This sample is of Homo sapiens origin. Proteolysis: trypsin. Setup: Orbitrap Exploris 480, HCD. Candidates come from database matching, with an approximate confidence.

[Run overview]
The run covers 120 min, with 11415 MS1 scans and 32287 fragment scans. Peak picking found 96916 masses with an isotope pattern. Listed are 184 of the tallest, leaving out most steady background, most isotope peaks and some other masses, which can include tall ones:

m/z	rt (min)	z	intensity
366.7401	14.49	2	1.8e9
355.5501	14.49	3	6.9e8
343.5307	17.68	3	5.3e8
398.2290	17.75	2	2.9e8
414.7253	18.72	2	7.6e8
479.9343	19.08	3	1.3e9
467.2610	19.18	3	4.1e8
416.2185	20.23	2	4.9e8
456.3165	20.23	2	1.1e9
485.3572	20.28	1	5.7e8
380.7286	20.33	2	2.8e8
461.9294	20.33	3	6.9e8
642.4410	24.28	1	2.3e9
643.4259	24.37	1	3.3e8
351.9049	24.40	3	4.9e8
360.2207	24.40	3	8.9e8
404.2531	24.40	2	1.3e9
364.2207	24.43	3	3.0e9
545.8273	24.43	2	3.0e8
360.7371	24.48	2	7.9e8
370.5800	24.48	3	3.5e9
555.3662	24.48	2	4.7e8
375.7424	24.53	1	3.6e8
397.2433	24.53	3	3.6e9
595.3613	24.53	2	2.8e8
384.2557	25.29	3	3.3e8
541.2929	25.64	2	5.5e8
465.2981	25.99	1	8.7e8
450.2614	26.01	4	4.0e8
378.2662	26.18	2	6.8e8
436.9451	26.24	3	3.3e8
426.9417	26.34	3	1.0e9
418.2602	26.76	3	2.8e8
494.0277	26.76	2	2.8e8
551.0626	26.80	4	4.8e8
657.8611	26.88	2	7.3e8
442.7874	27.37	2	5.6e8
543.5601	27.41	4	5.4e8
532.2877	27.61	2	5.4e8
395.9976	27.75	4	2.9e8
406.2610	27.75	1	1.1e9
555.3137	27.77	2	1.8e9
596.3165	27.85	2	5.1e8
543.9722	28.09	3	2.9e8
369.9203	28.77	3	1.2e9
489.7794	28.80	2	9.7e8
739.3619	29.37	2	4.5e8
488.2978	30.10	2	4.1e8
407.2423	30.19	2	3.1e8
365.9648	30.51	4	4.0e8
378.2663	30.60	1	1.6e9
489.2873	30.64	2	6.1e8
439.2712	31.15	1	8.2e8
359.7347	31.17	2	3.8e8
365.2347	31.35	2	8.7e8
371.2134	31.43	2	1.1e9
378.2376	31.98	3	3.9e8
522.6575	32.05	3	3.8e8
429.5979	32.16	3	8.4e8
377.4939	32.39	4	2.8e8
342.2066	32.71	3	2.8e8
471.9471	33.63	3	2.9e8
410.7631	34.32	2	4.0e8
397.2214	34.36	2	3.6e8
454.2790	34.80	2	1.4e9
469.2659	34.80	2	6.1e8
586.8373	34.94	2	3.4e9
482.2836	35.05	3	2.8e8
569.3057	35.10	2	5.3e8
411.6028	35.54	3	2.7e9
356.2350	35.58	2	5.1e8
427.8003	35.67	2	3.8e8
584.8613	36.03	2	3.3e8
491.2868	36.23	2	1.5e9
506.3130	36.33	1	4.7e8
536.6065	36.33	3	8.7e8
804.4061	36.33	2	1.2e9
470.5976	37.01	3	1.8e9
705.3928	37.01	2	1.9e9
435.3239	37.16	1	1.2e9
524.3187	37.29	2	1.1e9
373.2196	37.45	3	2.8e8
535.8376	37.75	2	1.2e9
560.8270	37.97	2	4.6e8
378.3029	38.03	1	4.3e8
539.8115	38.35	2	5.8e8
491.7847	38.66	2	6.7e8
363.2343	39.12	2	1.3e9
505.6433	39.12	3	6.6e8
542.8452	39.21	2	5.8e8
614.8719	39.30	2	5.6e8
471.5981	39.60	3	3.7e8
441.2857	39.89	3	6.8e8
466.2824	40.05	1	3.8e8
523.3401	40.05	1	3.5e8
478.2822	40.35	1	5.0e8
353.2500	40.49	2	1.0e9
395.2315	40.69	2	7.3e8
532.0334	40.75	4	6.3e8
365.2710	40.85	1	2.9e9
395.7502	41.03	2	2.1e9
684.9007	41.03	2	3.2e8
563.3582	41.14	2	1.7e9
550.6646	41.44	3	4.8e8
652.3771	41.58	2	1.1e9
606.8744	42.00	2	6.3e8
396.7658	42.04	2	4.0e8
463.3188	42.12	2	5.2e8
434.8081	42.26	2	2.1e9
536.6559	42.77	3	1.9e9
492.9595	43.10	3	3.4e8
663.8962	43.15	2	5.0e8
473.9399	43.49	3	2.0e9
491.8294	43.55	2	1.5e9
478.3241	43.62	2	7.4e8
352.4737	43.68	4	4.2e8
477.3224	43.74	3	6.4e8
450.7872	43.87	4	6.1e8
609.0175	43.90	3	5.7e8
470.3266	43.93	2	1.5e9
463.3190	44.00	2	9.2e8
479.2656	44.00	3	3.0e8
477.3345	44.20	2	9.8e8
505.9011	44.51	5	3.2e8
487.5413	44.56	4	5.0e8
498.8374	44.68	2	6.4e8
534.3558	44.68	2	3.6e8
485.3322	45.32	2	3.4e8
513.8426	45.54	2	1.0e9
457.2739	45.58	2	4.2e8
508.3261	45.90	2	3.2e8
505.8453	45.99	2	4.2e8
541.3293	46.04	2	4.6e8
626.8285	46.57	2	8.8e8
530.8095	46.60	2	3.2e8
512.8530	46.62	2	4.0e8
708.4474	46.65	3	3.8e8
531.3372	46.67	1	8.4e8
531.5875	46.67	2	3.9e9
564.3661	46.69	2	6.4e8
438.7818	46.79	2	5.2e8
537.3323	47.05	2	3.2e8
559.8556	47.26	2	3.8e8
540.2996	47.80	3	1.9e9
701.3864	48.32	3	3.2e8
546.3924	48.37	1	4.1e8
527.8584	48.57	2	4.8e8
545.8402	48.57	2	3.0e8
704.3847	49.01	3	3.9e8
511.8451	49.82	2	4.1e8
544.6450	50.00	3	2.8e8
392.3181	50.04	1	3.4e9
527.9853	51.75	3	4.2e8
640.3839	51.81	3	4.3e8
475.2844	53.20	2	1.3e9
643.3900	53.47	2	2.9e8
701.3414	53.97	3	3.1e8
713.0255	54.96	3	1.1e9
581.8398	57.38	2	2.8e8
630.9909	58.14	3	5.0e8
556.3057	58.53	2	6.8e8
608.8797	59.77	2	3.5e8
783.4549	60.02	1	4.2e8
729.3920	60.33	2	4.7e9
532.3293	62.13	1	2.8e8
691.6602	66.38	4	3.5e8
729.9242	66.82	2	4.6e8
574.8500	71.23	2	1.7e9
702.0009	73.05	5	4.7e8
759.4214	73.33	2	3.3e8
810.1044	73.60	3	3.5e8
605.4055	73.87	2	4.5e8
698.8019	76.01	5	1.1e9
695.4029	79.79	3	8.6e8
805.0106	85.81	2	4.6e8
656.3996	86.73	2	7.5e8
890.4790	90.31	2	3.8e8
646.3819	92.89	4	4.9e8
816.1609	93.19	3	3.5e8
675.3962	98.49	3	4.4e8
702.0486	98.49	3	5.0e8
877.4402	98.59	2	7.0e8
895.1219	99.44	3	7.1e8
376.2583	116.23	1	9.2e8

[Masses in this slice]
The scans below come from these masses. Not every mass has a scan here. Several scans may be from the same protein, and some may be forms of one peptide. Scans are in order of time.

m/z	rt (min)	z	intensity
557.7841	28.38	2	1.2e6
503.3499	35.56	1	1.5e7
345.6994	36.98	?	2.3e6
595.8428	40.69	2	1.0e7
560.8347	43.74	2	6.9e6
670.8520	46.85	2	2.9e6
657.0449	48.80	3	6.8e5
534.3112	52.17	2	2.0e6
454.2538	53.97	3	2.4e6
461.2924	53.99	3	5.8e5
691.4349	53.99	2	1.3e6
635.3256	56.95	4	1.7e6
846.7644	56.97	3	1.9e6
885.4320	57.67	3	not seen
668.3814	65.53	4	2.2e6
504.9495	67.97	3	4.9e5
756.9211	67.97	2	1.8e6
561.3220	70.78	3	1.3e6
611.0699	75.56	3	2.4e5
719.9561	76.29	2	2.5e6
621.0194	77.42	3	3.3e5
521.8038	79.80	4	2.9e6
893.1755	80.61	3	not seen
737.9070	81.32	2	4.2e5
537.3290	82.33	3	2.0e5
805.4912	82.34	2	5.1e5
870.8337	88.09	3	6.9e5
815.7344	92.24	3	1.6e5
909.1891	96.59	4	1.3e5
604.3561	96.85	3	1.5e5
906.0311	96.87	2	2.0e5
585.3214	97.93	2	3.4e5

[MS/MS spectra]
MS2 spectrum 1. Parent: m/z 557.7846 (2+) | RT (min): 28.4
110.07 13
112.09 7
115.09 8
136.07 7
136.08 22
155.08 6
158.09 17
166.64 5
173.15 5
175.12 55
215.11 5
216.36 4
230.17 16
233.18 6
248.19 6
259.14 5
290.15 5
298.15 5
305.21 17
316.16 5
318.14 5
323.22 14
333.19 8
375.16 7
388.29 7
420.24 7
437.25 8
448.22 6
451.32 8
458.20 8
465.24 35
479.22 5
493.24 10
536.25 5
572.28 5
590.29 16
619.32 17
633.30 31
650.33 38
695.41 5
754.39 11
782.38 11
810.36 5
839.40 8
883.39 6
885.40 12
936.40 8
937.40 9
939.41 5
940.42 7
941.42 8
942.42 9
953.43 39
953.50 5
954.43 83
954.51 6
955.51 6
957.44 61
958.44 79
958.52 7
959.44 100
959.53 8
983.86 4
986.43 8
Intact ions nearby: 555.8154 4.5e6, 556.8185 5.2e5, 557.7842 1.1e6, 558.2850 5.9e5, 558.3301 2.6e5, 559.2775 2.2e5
Sequence: [TMTpro]-C[Carbamidomethyl]PGYGTR [0.90]
Source protein: Transport and Golgi organization protein 2 homolog (TANGO2, Q6ICL3)
Ions assigned:
y1 175.12
y6 650.33
b1 465.24
y6-NH3 633.30
immonium Y 136.08
intact tag 305.21
b3 619.32
y1-NH3 158.09
b4 782.38
a4 754.39
b5 839.40
a1 437.25
y3 333.19
immonium R-NH3 112.09
internal-PGYG 375.16
internal-PGY 318.14
y3-NH3 316.16
y4-NH3 479.22
y5-NH3 536.25
y2-NH3 259.14

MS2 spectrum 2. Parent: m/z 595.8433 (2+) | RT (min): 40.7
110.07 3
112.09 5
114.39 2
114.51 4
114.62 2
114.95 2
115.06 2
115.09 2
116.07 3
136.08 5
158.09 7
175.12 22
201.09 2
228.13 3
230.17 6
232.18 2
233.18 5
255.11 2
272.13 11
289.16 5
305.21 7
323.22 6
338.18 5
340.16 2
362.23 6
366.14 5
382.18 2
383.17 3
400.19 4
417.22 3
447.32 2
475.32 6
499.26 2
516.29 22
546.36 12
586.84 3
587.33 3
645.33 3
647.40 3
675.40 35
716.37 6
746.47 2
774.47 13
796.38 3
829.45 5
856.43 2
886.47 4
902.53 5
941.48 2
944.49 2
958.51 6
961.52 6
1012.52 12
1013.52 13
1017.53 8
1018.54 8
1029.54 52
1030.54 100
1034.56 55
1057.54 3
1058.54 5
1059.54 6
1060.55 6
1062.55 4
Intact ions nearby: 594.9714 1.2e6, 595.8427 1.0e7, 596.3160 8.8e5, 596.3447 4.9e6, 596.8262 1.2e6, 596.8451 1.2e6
Sequence: [TMTpro]-GLAEVQNR [0.99]
Source protein: Spectrin alpha chain, erythrocytic 1 (SPTA1, P02549)
Ions assigned:
b4 675.40
y4 516.29
y1 175.12
b5 774.47
b3 546.36
y2-NH3 272.13
y1-NH3 158.09
intact tag 305.21
b2 475.32
b1 362.23
y6 716.37
b6 902.53
y7 829.45
immonium R-NH3 112.09
y2 289.16
y3-NH3 400.19
a4 647.40
parent-NH3++ 587.33
parent-H2O++ 586.84
y5 645.33
y3 417.22
y4-NH3 499.26
a2 447.32
a5 746.47

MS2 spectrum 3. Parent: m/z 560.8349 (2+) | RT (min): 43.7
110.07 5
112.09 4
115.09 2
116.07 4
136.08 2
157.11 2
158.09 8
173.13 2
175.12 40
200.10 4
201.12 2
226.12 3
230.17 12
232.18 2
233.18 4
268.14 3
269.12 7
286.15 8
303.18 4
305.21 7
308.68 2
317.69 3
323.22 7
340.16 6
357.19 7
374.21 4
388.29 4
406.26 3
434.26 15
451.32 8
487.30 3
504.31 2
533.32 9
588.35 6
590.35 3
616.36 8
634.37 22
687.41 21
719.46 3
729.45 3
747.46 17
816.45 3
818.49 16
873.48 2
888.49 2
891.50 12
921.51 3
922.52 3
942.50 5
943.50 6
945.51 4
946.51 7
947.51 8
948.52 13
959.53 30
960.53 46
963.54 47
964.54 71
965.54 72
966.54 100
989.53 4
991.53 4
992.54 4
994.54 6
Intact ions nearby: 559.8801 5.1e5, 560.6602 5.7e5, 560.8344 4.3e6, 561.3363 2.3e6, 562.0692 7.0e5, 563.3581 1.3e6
Sequence: [TMTpro]-EVTLAQR [0.99]
Source protein: Supervillin (SVIL, O95425)
Ions assigned:
y1 175.12
b3 634.37
y6 687.41
b4 747.46
b5 818.49
b1 434.26
b2 533.32
y1-NH3 158.09
b3-H2O 616.36
y2-NH3 286.15
intact tag 305.21
y3-NH3 357.19
y5 588.35
immonium R-NH3 112.09
y3 374.21
y2 303.18
b4-H2O 729.45
y4 487.30
a4 719.46
a1 406.26
y1-H2O 157.11

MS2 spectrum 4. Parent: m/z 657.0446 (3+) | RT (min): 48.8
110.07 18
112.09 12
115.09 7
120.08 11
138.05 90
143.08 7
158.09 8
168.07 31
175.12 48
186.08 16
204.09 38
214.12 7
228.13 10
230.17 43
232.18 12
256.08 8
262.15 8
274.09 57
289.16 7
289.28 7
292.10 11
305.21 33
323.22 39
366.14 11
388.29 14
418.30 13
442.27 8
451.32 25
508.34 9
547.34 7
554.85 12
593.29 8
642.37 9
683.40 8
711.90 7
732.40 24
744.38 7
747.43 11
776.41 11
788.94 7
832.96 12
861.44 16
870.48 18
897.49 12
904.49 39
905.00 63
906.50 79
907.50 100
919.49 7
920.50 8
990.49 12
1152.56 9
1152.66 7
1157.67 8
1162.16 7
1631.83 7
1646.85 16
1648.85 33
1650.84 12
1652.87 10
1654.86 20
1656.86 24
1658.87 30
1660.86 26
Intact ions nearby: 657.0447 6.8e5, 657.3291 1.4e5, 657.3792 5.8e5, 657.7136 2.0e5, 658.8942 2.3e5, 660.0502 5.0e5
Sequence: [TMTpro]-LEK[TMTpro]EEQQTLSR [0.90]
Source protein: E3 ubiquitin-protein ligase TRIM38 (TRIM38, O00635)
Ions assigned:
y1 175.12
intact tag 305.21
y6 732.40
y7 861.44
b1 418.30
b4++ 554.85
immonium R-NH3 112.09
y8 990.49
y10++ 776.41
b7++ 747.43
y2 262.15
y1-NH3 158.09
b6++ 683.40
b8-H2O++ 788.94
b2 547.34
y9++ 711.90

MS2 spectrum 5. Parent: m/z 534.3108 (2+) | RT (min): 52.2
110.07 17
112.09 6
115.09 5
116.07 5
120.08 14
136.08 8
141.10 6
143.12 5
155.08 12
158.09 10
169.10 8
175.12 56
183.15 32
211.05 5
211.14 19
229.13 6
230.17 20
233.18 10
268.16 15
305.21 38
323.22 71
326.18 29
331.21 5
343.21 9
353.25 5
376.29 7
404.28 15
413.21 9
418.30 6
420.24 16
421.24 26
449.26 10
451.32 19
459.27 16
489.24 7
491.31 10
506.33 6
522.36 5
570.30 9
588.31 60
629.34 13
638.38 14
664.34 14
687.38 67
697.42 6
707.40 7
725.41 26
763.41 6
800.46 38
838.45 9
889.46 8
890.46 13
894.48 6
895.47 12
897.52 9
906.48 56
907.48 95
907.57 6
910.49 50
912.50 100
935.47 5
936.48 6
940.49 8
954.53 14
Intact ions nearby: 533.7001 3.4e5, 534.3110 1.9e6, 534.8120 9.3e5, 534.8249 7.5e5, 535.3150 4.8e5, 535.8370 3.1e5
Sequence: [TMTpro]-VSFSPAR [0.95]
Source protein: Integrin alpha-L (ITGAL, P20701) (or a close relative)
Ions assigned:
y1 175.12
intact tag 305.21
y3-NH3 326.18
b4 725.41
b1 404.28
y6 664.34
b3 638.38
immonium F 120.08
b2 491.31
y1-NH3 158.09
y3 343.21
y4-NH3 413.21
a1 376.29
b4-H2O 707.40
immonium R-NH3 112.09
y2-NH3 229.13
a4 697.42

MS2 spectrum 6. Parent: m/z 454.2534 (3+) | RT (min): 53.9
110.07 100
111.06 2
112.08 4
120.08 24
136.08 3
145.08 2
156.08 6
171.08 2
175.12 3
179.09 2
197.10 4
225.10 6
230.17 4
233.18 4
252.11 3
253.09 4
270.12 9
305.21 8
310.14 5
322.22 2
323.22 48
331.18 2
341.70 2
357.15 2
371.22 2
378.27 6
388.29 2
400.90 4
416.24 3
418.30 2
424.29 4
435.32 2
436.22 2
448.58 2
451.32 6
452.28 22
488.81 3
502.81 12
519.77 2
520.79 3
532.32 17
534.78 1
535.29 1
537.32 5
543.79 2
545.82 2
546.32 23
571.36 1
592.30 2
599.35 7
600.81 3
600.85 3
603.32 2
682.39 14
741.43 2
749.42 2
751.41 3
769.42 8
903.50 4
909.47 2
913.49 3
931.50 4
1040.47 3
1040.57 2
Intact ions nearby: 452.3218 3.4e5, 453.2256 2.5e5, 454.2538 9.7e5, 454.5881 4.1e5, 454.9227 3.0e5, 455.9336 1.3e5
Sequence: [TMTpro]-FMVSTAVGSR picked at isotope +2 [0.55]; else none of these [0.45]
Source protein: Supervillin (SVIL, O95425), if the peptide is right
Ions assigned:
immonium F 120.08
b1 452.28
b3 682.39
intact tag 305.21
b4 769.42
a1 424.29
b4-H2O 751.41
y1 175.12
a4 741.43
b7 1040.57

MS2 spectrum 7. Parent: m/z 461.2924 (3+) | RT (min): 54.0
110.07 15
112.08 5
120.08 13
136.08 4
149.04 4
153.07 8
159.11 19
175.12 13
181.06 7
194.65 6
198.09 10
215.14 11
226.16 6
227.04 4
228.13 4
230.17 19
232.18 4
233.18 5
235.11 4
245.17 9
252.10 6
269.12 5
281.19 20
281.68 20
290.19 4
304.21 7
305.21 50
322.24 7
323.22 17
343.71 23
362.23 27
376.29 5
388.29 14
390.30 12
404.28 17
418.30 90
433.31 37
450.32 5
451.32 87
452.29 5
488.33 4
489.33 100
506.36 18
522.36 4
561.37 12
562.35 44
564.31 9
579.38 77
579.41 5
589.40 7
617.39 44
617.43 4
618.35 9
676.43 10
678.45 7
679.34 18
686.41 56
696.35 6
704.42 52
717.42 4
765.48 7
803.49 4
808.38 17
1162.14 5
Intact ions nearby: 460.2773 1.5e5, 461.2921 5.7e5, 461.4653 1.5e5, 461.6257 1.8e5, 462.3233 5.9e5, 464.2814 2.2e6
Sequence: [TMTpro]-LAQSVQK[TMTpro] [0.99]
Source protein: Hypoxia up-regulated protein 1 (HYOU1, Q9Y4L1)
Ions assigned:
b2 489.33
b1 418.30
y1 451.32
y2 579.38
b4-H2O 686.41
b4 704.42
intact tag 305.21
y2-NH3 562.35
b3 617.39
y1-H2O 433.31
y2-NH3++ 281.68
y2-H2O 561.37
a1 390.30
a4 676.43
y3 678.45
a3 589.40
y4 765.48
y1++ 226.16
internal-VQ 228.13
b5 803.49
y2++ 290.19

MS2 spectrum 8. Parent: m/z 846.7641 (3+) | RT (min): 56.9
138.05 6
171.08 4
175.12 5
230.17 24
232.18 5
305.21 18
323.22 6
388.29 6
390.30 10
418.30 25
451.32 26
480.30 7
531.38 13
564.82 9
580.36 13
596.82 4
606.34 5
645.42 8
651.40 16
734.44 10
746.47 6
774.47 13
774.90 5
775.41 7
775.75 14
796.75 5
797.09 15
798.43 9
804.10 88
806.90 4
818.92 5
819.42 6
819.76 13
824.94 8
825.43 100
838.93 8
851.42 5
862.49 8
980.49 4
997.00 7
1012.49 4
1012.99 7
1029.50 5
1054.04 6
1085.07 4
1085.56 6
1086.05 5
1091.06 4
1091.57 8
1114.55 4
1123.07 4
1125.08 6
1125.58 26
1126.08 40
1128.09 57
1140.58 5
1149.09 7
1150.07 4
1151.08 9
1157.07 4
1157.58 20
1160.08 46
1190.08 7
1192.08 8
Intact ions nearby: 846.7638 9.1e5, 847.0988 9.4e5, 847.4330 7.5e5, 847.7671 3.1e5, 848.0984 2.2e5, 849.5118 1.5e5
Sequence: [TMTpro]-ILNEM[Oxidation]RDQYEQM[Oxidation]AEK[TMTpro] [0.99]
Source protein: Keratin, type I cytoskeletal 16 (KRT16, P08779) (or a close relative), a common contaminant
Ions assigned:
parent-CH4SO+++ 825.43
y1 451.32
b1 418.30
intact tag 305.21
y3 651.40
b4 774.47
y2 580.36
b2 531.38
a1 390.30
y4-CH4SO 734.44
y4 798.43
y5-CH4SO 862.49
b3 645.42
a4 746.47
b7++ 596.82
b10++ 806.90

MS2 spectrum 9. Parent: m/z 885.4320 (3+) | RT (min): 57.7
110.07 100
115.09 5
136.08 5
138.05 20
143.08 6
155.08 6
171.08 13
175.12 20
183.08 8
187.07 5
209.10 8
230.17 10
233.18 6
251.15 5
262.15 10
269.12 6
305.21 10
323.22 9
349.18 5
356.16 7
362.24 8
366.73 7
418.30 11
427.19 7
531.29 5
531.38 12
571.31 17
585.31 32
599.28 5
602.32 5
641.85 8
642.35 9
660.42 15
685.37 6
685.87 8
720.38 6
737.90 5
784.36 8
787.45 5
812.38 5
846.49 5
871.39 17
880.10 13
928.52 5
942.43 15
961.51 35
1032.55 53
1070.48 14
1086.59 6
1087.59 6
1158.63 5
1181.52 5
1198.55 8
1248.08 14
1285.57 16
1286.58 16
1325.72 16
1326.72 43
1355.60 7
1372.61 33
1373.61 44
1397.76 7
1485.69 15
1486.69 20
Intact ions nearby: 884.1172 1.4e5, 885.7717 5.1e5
Sequence: [TMTpro]-LLEGEDAHLSSQQASGQSYSSR [0.99]
Source protein: Keratin, type I cytoskeletal 16 (KRT16, P08779) (or a close relative), a common contaminant
Ions assigned:
immonium H 110.07
b7 1032.55
y13 iso1 1373.61
b6 961.51
y13 1372.61
b8++ 585.31
y1 175.12
y14 iso1 1486.69
y8 871.39
y12 iso1 1286.58
y12 1285.57
y9 942.43
b3 660.42
y14 1485.69
y10 1070.48
b2 531.38
b1 418.30
y2 262.15
intact tag 305.21
b9++ iso1 642.35
b9++ 641.85
b10++ iso1 685.87
internal-AH 209.10
y11 1198.55
y7 784.36
y8-H2O++ 427.19
b10++ 685.37
y3 349.18
b5 846.49
immonium Y 136.08
internal-HL 251.15
y5 599.28
y11-NH3 1181.52
internal-EG 187.07

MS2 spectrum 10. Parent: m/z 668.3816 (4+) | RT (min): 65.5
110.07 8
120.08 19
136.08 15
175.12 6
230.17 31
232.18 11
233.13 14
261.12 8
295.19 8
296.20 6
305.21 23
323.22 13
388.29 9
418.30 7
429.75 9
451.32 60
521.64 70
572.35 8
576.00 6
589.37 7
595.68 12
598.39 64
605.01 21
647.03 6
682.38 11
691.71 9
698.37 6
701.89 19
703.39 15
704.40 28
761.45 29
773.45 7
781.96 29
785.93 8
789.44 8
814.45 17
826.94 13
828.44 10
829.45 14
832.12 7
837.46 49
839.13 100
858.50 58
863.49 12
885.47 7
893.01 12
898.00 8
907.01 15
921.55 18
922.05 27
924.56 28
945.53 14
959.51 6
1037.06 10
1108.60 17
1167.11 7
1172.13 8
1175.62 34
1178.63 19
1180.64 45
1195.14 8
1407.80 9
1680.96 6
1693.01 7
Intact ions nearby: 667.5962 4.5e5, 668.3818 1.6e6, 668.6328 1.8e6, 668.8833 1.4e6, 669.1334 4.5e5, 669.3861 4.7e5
Sequence: [TMTpro]-QRPSEIK[TMTpro]DYSPYFK[TMTpro] [0.99]
Source protein: Keratin, type I cytoskeletal 16 (KRT16, P08779) (or a close relative), a common contaminant
Ions assigned:
b8+++ 521.64
y2 598.39
y1 451.32
y4 858.50
b8++ 781.96
y3 761.45
intact tag 305.21
b10+++ 605.01
immonium F 120.08
y6 1108.60
immonium Y 136.08
b10++ 907.01
internal-PY-CO 233.13
y5 945.53
b9++ 863.49
b12++ 1037.06
b12+++ 691.71
y4++ 429.75
internal-PY 261.12
b10-H2O++ 898.00
b2++ 295.19
b2-NH3 572.35
b5-NH3 885.47
b2 589.37
b9+++ 576.00

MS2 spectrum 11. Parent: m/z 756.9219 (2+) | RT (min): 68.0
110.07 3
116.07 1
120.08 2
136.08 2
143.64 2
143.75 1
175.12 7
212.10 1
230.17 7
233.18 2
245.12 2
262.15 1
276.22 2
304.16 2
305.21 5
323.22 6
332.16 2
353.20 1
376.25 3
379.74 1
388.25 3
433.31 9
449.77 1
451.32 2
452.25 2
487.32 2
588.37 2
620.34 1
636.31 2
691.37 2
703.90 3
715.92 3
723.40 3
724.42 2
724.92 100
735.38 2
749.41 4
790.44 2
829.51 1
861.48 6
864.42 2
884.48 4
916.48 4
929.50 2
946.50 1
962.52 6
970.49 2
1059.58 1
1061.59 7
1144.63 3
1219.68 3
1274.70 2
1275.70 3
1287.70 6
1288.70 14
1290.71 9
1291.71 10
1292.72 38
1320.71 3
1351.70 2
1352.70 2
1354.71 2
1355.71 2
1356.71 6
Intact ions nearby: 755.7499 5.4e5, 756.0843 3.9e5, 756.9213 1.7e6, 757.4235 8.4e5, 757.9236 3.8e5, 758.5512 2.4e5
Sequence: [TMTpro]-M[Oxidation]VTAVASALSSR [0.90]
Source protein: Hemoglobin subunit gamma-1 (HBG1, P69891) (or a close relative)
Ions assigned:
parent-CH4SO++ 724.92
y11 1061.59
y1 175.12
y10 962.52
y9 861.48
intact tag 305.21
b4 723.40
b11-H2O 1320.71
b1 452.25
y3-NH3 332.16
b3-CH4SO 588.37
y7 691.37
y2-NH3 245.12
y8 790.44
b2-CH4SO 487.32
y2 262.15
b6-CH4SO 829.51
y6 620.34

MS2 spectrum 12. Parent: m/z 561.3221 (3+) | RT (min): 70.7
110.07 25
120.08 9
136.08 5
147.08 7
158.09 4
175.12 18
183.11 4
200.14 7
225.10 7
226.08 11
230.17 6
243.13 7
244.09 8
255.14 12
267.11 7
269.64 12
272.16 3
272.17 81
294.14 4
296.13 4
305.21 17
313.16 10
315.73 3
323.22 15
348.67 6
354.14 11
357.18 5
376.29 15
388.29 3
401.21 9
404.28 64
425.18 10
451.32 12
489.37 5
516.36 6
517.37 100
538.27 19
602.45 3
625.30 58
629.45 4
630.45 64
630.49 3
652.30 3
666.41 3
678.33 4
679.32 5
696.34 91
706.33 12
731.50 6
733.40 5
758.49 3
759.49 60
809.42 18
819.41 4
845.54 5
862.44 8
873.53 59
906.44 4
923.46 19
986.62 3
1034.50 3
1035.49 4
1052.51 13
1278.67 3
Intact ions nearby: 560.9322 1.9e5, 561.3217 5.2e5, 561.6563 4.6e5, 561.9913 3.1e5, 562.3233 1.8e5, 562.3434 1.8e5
Sequence: [TMTpro]-VILENIASHEPR [0.99]
Source protein: Spectrin alpha chain, erythrocytic 1 (SPTA1, P02549)
Ions assigned:
b2 517.37
y6 696.34
y2 272.17
b1 404.28
b3 630.45
b4 759.49
b5 873.53
y5 625.30
immonium H 110.07
y8 923.46
y4 538.27
y1 175.12
y7 809.42
intact tag 305.21
a1 376.29
y9 1052.51
y2-NH3 255.14
y4++ 269.64
internal-SHE 354.14
internal-EN-H2O 226.08
y5++ 313.16
internal-ASHE 425.18
y3 401.21
internal-EN 244.09
internal-HE 267.11
internal-SH 225.10
internal-LE 243.13
y6++ 348.67
a4 731.50
internal-LEN 357.18
a5 845.54
a2 489.37
y6-NH3 679.32
y8-NH3 906.44
y6-H2O 678.33
y9-NH3 1035.49
y1-NH3 158.09
internal-ASH 296.13
y11 1278.67
a3 602.45
b6 986.62
internal-IAS 272.16
y9-H2O 1034.50

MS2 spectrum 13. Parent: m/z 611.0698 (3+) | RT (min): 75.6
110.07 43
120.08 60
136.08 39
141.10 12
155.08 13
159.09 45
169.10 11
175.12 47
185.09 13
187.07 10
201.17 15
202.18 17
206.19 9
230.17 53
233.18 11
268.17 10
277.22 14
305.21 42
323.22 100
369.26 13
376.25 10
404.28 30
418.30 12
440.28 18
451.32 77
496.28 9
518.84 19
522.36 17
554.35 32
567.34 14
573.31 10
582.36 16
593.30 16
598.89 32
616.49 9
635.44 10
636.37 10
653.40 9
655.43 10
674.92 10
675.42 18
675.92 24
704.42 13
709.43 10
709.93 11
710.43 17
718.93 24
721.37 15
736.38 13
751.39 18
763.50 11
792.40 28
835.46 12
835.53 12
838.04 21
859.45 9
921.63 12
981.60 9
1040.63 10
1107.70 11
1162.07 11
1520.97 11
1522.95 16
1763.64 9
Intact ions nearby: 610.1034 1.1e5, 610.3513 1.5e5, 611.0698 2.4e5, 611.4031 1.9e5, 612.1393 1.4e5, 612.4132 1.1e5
Sequence: [TMTpro]-K[TMTpro]IAFQLAK[TMTpro] [0.99]
Source protein: Supervillin (SVIL, O95425)
Ions assigned:
y1 451.32
immonium F 120.08
intact tag 305.21
b5++ 598.89
y2 522.36
b1++ 369.26
b3 921.63
y4 763.50
y3 635.44
b6++ 655.43
y6 981.60

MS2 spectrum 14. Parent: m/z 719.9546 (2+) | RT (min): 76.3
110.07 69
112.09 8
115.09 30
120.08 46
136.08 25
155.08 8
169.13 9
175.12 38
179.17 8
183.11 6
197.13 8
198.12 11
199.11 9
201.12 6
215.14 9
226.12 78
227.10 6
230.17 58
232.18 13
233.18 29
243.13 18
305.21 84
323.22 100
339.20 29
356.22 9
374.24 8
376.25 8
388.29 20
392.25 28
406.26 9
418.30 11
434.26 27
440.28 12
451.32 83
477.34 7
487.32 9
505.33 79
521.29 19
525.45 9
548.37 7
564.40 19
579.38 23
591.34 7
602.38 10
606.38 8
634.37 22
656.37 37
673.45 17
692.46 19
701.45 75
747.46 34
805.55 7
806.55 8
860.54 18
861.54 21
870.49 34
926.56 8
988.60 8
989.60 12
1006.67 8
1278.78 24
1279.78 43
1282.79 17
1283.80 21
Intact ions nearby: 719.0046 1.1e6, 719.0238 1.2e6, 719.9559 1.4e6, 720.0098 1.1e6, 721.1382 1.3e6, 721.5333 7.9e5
Sequence: [TMTpro]-ESLLLQK[TMTpro] [0.80]; else none of these [0.20]
Source protein: Spectrin alpha chain, erythrocytic 1 (SPTA1, P02549), if the peptide is right
Ions assigned:
intact tag 305.21
y1 451.32
b4 747.46
b1 434.26
y2 579.38
b3 634.37
b2 521.29
y3 692.46
b5 860.54
a1 406.26
a3 606.38
b6 988.60
y4 805.55

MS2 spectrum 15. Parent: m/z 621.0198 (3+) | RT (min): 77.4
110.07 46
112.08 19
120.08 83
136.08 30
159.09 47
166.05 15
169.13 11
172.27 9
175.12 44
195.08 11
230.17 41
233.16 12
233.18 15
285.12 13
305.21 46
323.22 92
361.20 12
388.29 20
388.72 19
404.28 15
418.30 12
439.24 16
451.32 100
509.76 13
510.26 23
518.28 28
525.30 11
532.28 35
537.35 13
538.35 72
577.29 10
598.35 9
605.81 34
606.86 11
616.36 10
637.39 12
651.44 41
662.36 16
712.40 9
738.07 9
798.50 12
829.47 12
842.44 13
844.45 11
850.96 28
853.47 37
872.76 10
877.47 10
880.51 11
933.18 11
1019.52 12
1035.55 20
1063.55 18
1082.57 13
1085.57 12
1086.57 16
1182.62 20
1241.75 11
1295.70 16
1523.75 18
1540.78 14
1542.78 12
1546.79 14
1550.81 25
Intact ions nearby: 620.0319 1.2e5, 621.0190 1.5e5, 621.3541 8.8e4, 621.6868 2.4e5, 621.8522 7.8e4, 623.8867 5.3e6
Sequence: [TMTpro]-RDAETWFLSK[TMTpro] [0.99]
Source protein: Keratin, type I cytoskeletal 16 (KRT16, P08779) (or a close relative), a common contaminant
Ions assigned:
y1 451.32
immonium F 120.08
y2 538.35
immonium W 159.09
intact tag 305.21
y3 651.44
b6++ 532.28
b7++ 605.81
a6 1035.55
b4++ 388.72
b6 1063.55
b8++ 662.36
b5++ 439.24
y4 798.50
b5 877.47

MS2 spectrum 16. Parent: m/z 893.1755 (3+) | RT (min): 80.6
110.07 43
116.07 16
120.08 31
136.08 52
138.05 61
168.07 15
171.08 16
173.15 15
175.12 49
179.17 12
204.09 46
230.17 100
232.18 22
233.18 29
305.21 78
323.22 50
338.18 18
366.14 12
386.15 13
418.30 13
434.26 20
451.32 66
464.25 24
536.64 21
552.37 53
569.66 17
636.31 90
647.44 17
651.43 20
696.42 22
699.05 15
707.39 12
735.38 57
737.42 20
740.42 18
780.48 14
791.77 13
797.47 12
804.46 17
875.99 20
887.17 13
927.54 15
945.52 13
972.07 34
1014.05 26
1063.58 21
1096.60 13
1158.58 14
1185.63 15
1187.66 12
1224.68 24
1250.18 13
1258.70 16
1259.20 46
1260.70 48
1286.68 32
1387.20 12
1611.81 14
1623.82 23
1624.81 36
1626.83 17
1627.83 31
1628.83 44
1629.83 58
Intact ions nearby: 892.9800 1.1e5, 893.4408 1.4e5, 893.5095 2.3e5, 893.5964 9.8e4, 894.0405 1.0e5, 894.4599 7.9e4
Sequence: [TMTpro]-ESDVPLK[TMTpro]TEE[Methyl]FEVTK[TMTpro] [0.35]; else none of these [0.65]
Source protein: Myeloid-derived growth factor (MYDGF, Q969H8), if the peptide is right
Ions assigned:
b3 636.31
intact tag 305.21
y1 451.32
b4 735.38
y2 552.37
y11++ 972.07
immonium F 120.08
b12++ 1014.05
b13++ 1063.58
b1 434.26
b10++ 875.99
y3 651.43
internal-LK[TMTpro]T 647.44
b9++ 804.46
y5 927.54
y4 780.48
b6 945.52
parent-H2O+++ 887.17
a4 707.39

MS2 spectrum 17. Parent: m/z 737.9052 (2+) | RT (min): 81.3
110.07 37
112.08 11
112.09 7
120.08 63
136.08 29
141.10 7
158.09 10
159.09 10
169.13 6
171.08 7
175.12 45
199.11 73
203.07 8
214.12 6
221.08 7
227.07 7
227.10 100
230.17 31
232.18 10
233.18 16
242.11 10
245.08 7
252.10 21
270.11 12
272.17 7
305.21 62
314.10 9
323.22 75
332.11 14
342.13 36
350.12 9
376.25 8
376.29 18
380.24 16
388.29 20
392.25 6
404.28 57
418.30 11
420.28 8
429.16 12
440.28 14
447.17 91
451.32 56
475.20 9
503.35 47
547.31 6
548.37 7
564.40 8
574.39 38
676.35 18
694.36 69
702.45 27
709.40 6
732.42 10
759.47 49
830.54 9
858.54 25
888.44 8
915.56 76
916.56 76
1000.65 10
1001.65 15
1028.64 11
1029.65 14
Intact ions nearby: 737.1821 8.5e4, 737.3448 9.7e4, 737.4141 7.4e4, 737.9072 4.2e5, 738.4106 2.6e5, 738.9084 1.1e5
Sequence: [TMTpro]-VVAQGVGIPEDS [0.99]
Source protein: Protein AMBP (AMBP, P02760)
Ions assigned:
y4 447.17
b7 iso1 916.56
b7 915.56
intact tag 305.21
b1 404.28
b5 759.47
b2 503.35
b3 574.39
internal-PED 342.13
b4 702.45
b6 858.54
a1 376.29
b8 iso1 1029.65
y3-H2O 332.11
y4-H2O 429.16
b8 1028.64
a8 1000.65
y3 350.12
a6 830.54
y2-H2O 203.07
y2 221.08
internal-GVG 214.12

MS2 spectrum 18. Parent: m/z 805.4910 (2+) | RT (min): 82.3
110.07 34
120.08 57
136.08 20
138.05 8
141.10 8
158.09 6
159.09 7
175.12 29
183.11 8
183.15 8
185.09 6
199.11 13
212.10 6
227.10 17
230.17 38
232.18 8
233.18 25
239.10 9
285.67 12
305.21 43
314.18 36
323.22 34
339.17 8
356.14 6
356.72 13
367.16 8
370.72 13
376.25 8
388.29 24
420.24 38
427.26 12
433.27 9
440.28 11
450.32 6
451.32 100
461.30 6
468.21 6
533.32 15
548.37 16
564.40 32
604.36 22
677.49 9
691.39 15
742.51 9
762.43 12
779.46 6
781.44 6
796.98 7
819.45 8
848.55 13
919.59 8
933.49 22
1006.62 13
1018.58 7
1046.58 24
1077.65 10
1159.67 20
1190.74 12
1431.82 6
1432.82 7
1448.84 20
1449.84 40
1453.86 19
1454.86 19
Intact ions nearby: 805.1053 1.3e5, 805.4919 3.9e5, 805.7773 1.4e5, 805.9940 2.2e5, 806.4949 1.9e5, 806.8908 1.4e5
Sequence: [TMTpro]-DLASAGNLLK[TMTpro] [0.99]
Source protein: Spectrin alpha chain, erythrocytic 1 (SPTA1, P02549)
Ions assigned:
y1 451.32
intact tag 305.21
b1 420.24
y2 564.40
b8 1046.58
b7 933.49
b3 604.36
b9 1159.67
b2 533.32
b4 691.39
y7 1006.62
y5 848.55
b5 762.43
y9 1190.74
y8 1077.65
y3 677.49
y6 919.59
b6 819.45
parent-NH3++ 796.98
a8 1018.58

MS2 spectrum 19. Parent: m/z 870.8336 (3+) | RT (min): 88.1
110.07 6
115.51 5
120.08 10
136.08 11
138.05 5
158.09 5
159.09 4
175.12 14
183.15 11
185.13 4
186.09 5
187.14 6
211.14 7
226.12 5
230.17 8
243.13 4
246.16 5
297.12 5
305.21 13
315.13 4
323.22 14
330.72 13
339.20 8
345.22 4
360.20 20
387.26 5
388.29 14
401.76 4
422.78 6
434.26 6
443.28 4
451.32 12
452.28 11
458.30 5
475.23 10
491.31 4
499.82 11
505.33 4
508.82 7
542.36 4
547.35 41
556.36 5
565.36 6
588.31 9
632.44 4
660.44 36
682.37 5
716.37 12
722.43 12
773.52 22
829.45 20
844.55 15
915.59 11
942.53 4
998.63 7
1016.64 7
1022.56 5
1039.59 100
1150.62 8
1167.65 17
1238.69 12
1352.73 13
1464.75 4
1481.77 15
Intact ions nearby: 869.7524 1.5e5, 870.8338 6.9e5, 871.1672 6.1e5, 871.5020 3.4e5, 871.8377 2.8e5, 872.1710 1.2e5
Sequence: NK[TMTpro]IIAATIENAQPILQIDNAR [0.95]; else K[TMTpro]NIIAATIENAQPILQIDNAR [0.05]
Source protein: Keratin, type I cytoskeletal 16 (KRT16, P08779) (or a close relative), a common contaminant
Ions assigned, taking the likeliest candidate:
y9 1039.59
b2 547.35
b3 660.44
b4 773.52
y3 360.20
y7 829.45
y10 1167.65
b5 844.55
y13 1481.77
y1 175.12
intact tag 305.21
b3++ 330.72
y12 1352.73
y6 716.37
y11 1238.69
b11++ 722.43
internal-QPIL 452.28
b6 915.59
b7-H2O++ 499.82
internal-PI-CO 183.15
y4 475.23
y5 588.31
internal-QPI 339.20
y10-NH3 1150.62
internal-PI 211.14
b7 1016.64
b7-H2O 998.63
b7++ 508.82
b8++ 565.36
b5++ 422.78
y1-NH3 158.09
b8-H2O++ 556.36
internal-QP 226.12
y2 246.16
y9-NH3 1022.56
b4++ 387.26
b6++ 458.30
internal-NA 186.09
internal-ENA-H2O 297.12
internal-IE 243.13
y8 942.53
y13-NH3 1464.75
internal-IA 185.13
a3 632.44
internal-ENA 315.13

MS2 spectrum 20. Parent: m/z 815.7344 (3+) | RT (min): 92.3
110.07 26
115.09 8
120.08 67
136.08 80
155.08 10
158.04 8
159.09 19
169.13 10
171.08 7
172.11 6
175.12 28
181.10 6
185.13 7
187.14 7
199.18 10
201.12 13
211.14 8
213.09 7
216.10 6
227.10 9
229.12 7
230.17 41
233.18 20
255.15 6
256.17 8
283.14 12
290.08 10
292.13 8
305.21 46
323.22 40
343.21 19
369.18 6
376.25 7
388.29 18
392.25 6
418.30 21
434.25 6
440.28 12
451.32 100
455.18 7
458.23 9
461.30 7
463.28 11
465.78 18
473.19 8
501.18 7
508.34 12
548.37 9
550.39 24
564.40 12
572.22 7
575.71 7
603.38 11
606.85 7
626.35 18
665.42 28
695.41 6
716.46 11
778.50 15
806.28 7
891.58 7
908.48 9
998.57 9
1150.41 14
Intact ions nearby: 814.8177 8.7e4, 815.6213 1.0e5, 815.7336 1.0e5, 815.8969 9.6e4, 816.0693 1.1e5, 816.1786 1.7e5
Sequence: C[Carbamidomethyl]EMEQQSQEYQILLDVK[TMTpro] [0.99]
Source protein: Keratin, type I cytoskeletal 16 (KRT16, P08779) (or a close relative), a common contaminant
Ions assigned:
y1 451.32
immonium Y 136.08
intact tag 305.21
y3 665.42
y2 550.39
y4 778.50
b9 1150.41
b2 290.08
b6 806.28
y5 891.58

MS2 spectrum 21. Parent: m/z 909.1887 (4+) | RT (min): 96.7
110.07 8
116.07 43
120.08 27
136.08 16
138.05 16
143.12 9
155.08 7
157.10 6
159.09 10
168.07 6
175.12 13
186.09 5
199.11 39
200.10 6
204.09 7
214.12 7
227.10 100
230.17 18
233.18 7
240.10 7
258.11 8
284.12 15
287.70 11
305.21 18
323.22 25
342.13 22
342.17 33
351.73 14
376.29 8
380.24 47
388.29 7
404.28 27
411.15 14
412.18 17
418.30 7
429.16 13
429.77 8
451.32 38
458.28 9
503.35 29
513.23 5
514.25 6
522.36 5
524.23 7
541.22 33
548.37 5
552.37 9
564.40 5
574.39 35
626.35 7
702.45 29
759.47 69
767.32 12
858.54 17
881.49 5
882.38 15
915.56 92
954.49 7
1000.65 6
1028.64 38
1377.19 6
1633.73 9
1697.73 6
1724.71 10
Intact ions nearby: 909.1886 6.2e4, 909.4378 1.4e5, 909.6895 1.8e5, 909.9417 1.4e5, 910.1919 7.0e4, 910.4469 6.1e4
Compared with scan 17, this peptide measures about 2158.93 Da heavier. Recurring here: scan 17's b1, b2, b3, b4, b5, b6, b7 and b8.
Sequence: [TMTpro]-VVAQGVGIPEDSIFTM[Oxidation]ADRGEC[Carbamidomethyl]VPGEQEPEP [0.55]; else [TMTpro]-VVAQGVGIP[Oxidation]EDSIFTMADRGEC[Carbamidomethyl]VPGEQEPEP [0.20]; else [TMTpro]-VVAQGVGIPEDSIFTMADRGEC[Carbamidomethyl]VP[Oxidation]GEQEPEP [0.15]
Source protein: Protein AMBP (AMBP, P02760)
Ions assigned, taking the likeliest candidate:
y2-H2O 227.10
b7 915.56
b5 759.47
y1 116.07
b8 1028.64
b3 574.39
y3 342.17
internal-PGEQE 541.22
b4 702.45
b2 503.35
immonium F 120.08
b1 404.28
internal-PED 342.13
intact tag 305.21
internal-PGEQ 412.18
b6 858.54
y8 882.38
internal-PGE 284.12
internal-PEDS 429.16
y7-H2O 767.32
a1 376.29
internal-EQ 258.11
internal-GVG 214.12
internal-PG 155.08
internal-EQ-H2O 240.10
internal-GV 157.10
a8 1000.65
internal-AQ 200.10
internal-QG 186.09

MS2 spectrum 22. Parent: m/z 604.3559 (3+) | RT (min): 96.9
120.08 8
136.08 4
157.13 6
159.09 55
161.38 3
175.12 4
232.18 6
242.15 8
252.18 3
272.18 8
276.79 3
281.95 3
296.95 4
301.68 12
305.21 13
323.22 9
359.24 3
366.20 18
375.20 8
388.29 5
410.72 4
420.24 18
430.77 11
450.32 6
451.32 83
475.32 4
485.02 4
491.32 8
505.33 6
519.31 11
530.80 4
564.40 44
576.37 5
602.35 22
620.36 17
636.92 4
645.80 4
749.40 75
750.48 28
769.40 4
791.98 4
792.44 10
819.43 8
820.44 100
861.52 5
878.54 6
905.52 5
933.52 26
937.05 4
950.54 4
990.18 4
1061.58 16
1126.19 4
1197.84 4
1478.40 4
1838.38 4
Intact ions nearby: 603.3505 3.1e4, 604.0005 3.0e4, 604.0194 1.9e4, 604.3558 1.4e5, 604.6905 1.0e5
Sequence: [TMTpro]-DVTEAIQWIK[TMTpro] [0.99]
Source protein: Spectrin alpha chain, erythrocytic 1 (SPTA1, P02549)
Ions assigned:
b5 820.44
y1 451.32
b4 749.40
immonium W 159.09
y2 564.40
y3 750.48
b6 933.52
b3-H2O 602.35
b1 420.24
b3 620.36
b7 1061.58
intact tag 305.21
b2 519.31
a5 792.44
a2 491.32
internal-IQ 242.15
y4 878.54
a6 905.52
y4-NH3 861.52

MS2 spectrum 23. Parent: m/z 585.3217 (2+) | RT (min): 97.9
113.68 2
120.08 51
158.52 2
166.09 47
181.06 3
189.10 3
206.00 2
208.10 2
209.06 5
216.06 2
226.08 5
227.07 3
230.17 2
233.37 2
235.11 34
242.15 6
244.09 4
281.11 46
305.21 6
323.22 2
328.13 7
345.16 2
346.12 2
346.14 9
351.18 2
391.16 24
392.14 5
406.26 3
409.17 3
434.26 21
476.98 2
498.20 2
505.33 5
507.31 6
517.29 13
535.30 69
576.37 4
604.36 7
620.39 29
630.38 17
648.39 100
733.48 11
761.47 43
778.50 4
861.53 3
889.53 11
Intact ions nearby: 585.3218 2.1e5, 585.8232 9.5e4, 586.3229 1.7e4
Sequence: [TMTpro]-ETLLQDF [0.99]
Source protein: Protein AMBP (AMBP, P02760)
Ions assigned:
b3 648.39
b2 535.30
immonium F 120.08
y1 166.09
y2 281.11
b4 761.47
a3 620.39
y3-H2O 391.16
b1 434.26
b3-H2O 630.38
b2-H2O 517.29
a4 733.48
b5 889.53
intact tag 305.21
internal-LQ 242.15
a2 507.31
y3-NH3 392.14
internal-QD 244.09
y3 409.17
a1 406.26
a5 861.53

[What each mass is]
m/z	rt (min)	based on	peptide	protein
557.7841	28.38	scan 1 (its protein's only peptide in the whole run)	[TMTpro]-C[Carbamidomethyl]PGYGTR	TANGO2 (rests on one peptide)
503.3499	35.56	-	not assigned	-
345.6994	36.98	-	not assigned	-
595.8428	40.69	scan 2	[TMTpro]-GLAEVQNR	SPTA1
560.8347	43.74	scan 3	[TMTpro]-EVTLAQR	SVIL
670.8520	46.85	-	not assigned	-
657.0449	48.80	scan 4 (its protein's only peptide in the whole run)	[TMTpro]-LEK[TMTpro]EEQQTLSR	TRIM38 (rests on one peptide)
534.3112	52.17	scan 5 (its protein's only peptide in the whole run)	[TMTpro]-VSFSPAR	ITGAL (or a close relative) (rests on one peptide)
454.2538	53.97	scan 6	[TMTpro]-FMVSTAVGSR picked at isotope +2 (uncertain)	SVIL, if the peptide is right
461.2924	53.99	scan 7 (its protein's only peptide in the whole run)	[TMTpro]-LAQSVQK[TMTpro]	HYOU1 (rests on one peptide)
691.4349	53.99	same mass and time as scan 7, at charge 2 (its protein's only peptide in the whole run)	[TMTpro]-LAQSVQK[TMTpro]	HYOU1 (rests on one peptide)
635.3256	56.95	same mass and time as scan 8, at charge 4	[TMTpro]-ILNEM[Oxidation]RDQYEQM[Oxidation]AEK[TMTpro]	KRT16 (or a close relative), a contaminant
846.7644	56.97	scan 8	[TMTpro]-ILNEM[Oxidation]RDQYEQM[Oxidation]AEK[TMTpro]	KRT16 (or a close relative), a contaminant
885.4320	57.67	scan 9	[TMTpro]-LLEGEDAHLSSQQASGQSYSSR	KRT16 (or a close relative), a contaminant
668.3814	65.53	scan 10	[TMTpro]-QRPSEIK[TMTpro]DYSPYFK[TMTpro]	KRT16 (or a close relative), a contaminant
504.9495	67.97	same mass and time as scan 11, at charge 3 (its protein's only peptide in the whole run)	[TMTpro]-M[Oxidation]VTAVASALSSR	HBG1 (or a close relative) (rests on one peptide)
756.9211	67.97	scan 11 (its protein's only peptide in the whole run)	[TMTpro]-M[Oxidation]VTAVASALSSR	HBG1 (or a close relative) (rests on one peptide)
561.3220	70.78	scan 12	[TMTpro]-VILENIASHEPR	SPTA1
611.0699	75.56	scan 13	[TMTpro]-K[TMTpro]IAFQLAK[TMTpro]	SVIL
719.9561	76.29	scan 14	[TMTpro]-ESLLLQK[TMTpro] (uncertain)	SPTA1, if the peptide is right
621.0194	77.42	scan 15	[TMTpro]-RDAETWFLSK[TMTpro]	KRT16 (or a close relative), a contaminant
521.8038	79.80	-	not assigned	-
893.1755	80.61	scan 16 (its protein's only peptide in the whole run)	[TMTpro]-ESDVPLK[TMTpro]TEE[Methyl]FEVTK[TMTpro] (only a guess)	MYDGF, if the peptide is right (rests on one peptide)
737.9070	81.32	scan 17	[TMTpro]-VVAQGVGIPEDS	AMBP
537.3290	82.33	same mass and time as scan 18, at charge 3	[TMTpro]-DLASAGNLLK[TMTpro]	SPTA1
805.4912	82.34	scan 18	[TMTpro]-DLASAGNLLK[TMTpro]	SPTA1
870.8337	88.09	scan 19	NK[TMTpro]IIAATIENAQPILQIDNAR	KRT16 (or a close relative), a contaminant
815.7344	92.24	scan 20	C[Carbamidomethyl]EMEQQSQEYQILLDVK[TMTpro]	KRT16 (or a close relative), a contaminant
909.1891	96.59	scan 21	[TMTpro]-VVAQGVGIPEDSIFTM[Oxidation]ADRGEC[Carbamidomethyl]VPGEQEPEP (site uncertain)	AMBP
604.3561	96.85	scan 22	[TMTpro]-DVTEAIQWIK[TMTpro]	SPTA1
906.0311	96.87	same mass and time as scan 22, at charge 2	[TMTpro]-DVTEAIQWIK[TMTpro]	SPTA1
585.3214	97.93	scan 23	[TMTpro]-ETLLQDF	AMBP

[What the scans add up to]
- Scans 2, 12, 18 and 22: 4 peptides of Spectrin alpha chain, erythrocytic 1 (SPTA1, P02549). These scans cover residues 272-281, 718-725, 837-848 and 1638-1647 of its 2419 residues. Scan 14 may belong here too.
- Scans 3 and 13: 2 peptides of Supervillin (SVIL, O95425). These scans cover residues 1610-1624 of its 2214 residues. Scan 6 may belong here too.
- Scans 8, 9, 10, 15, 19 and 20: 6 peptides of Keratin, type I cytoskeletal 16 (KRT16, P08779), a common contaminant. These scans cover residues 156-169, 176-196, 285-299, 302-311, 391-407 and 420-441 of its 473 residues.
- Scans 17, 21 and 23: 3 peptides of Protein AMBP (AMBP, P02760). These scans cover residues 159-165 and 167-197 of its 352 residues.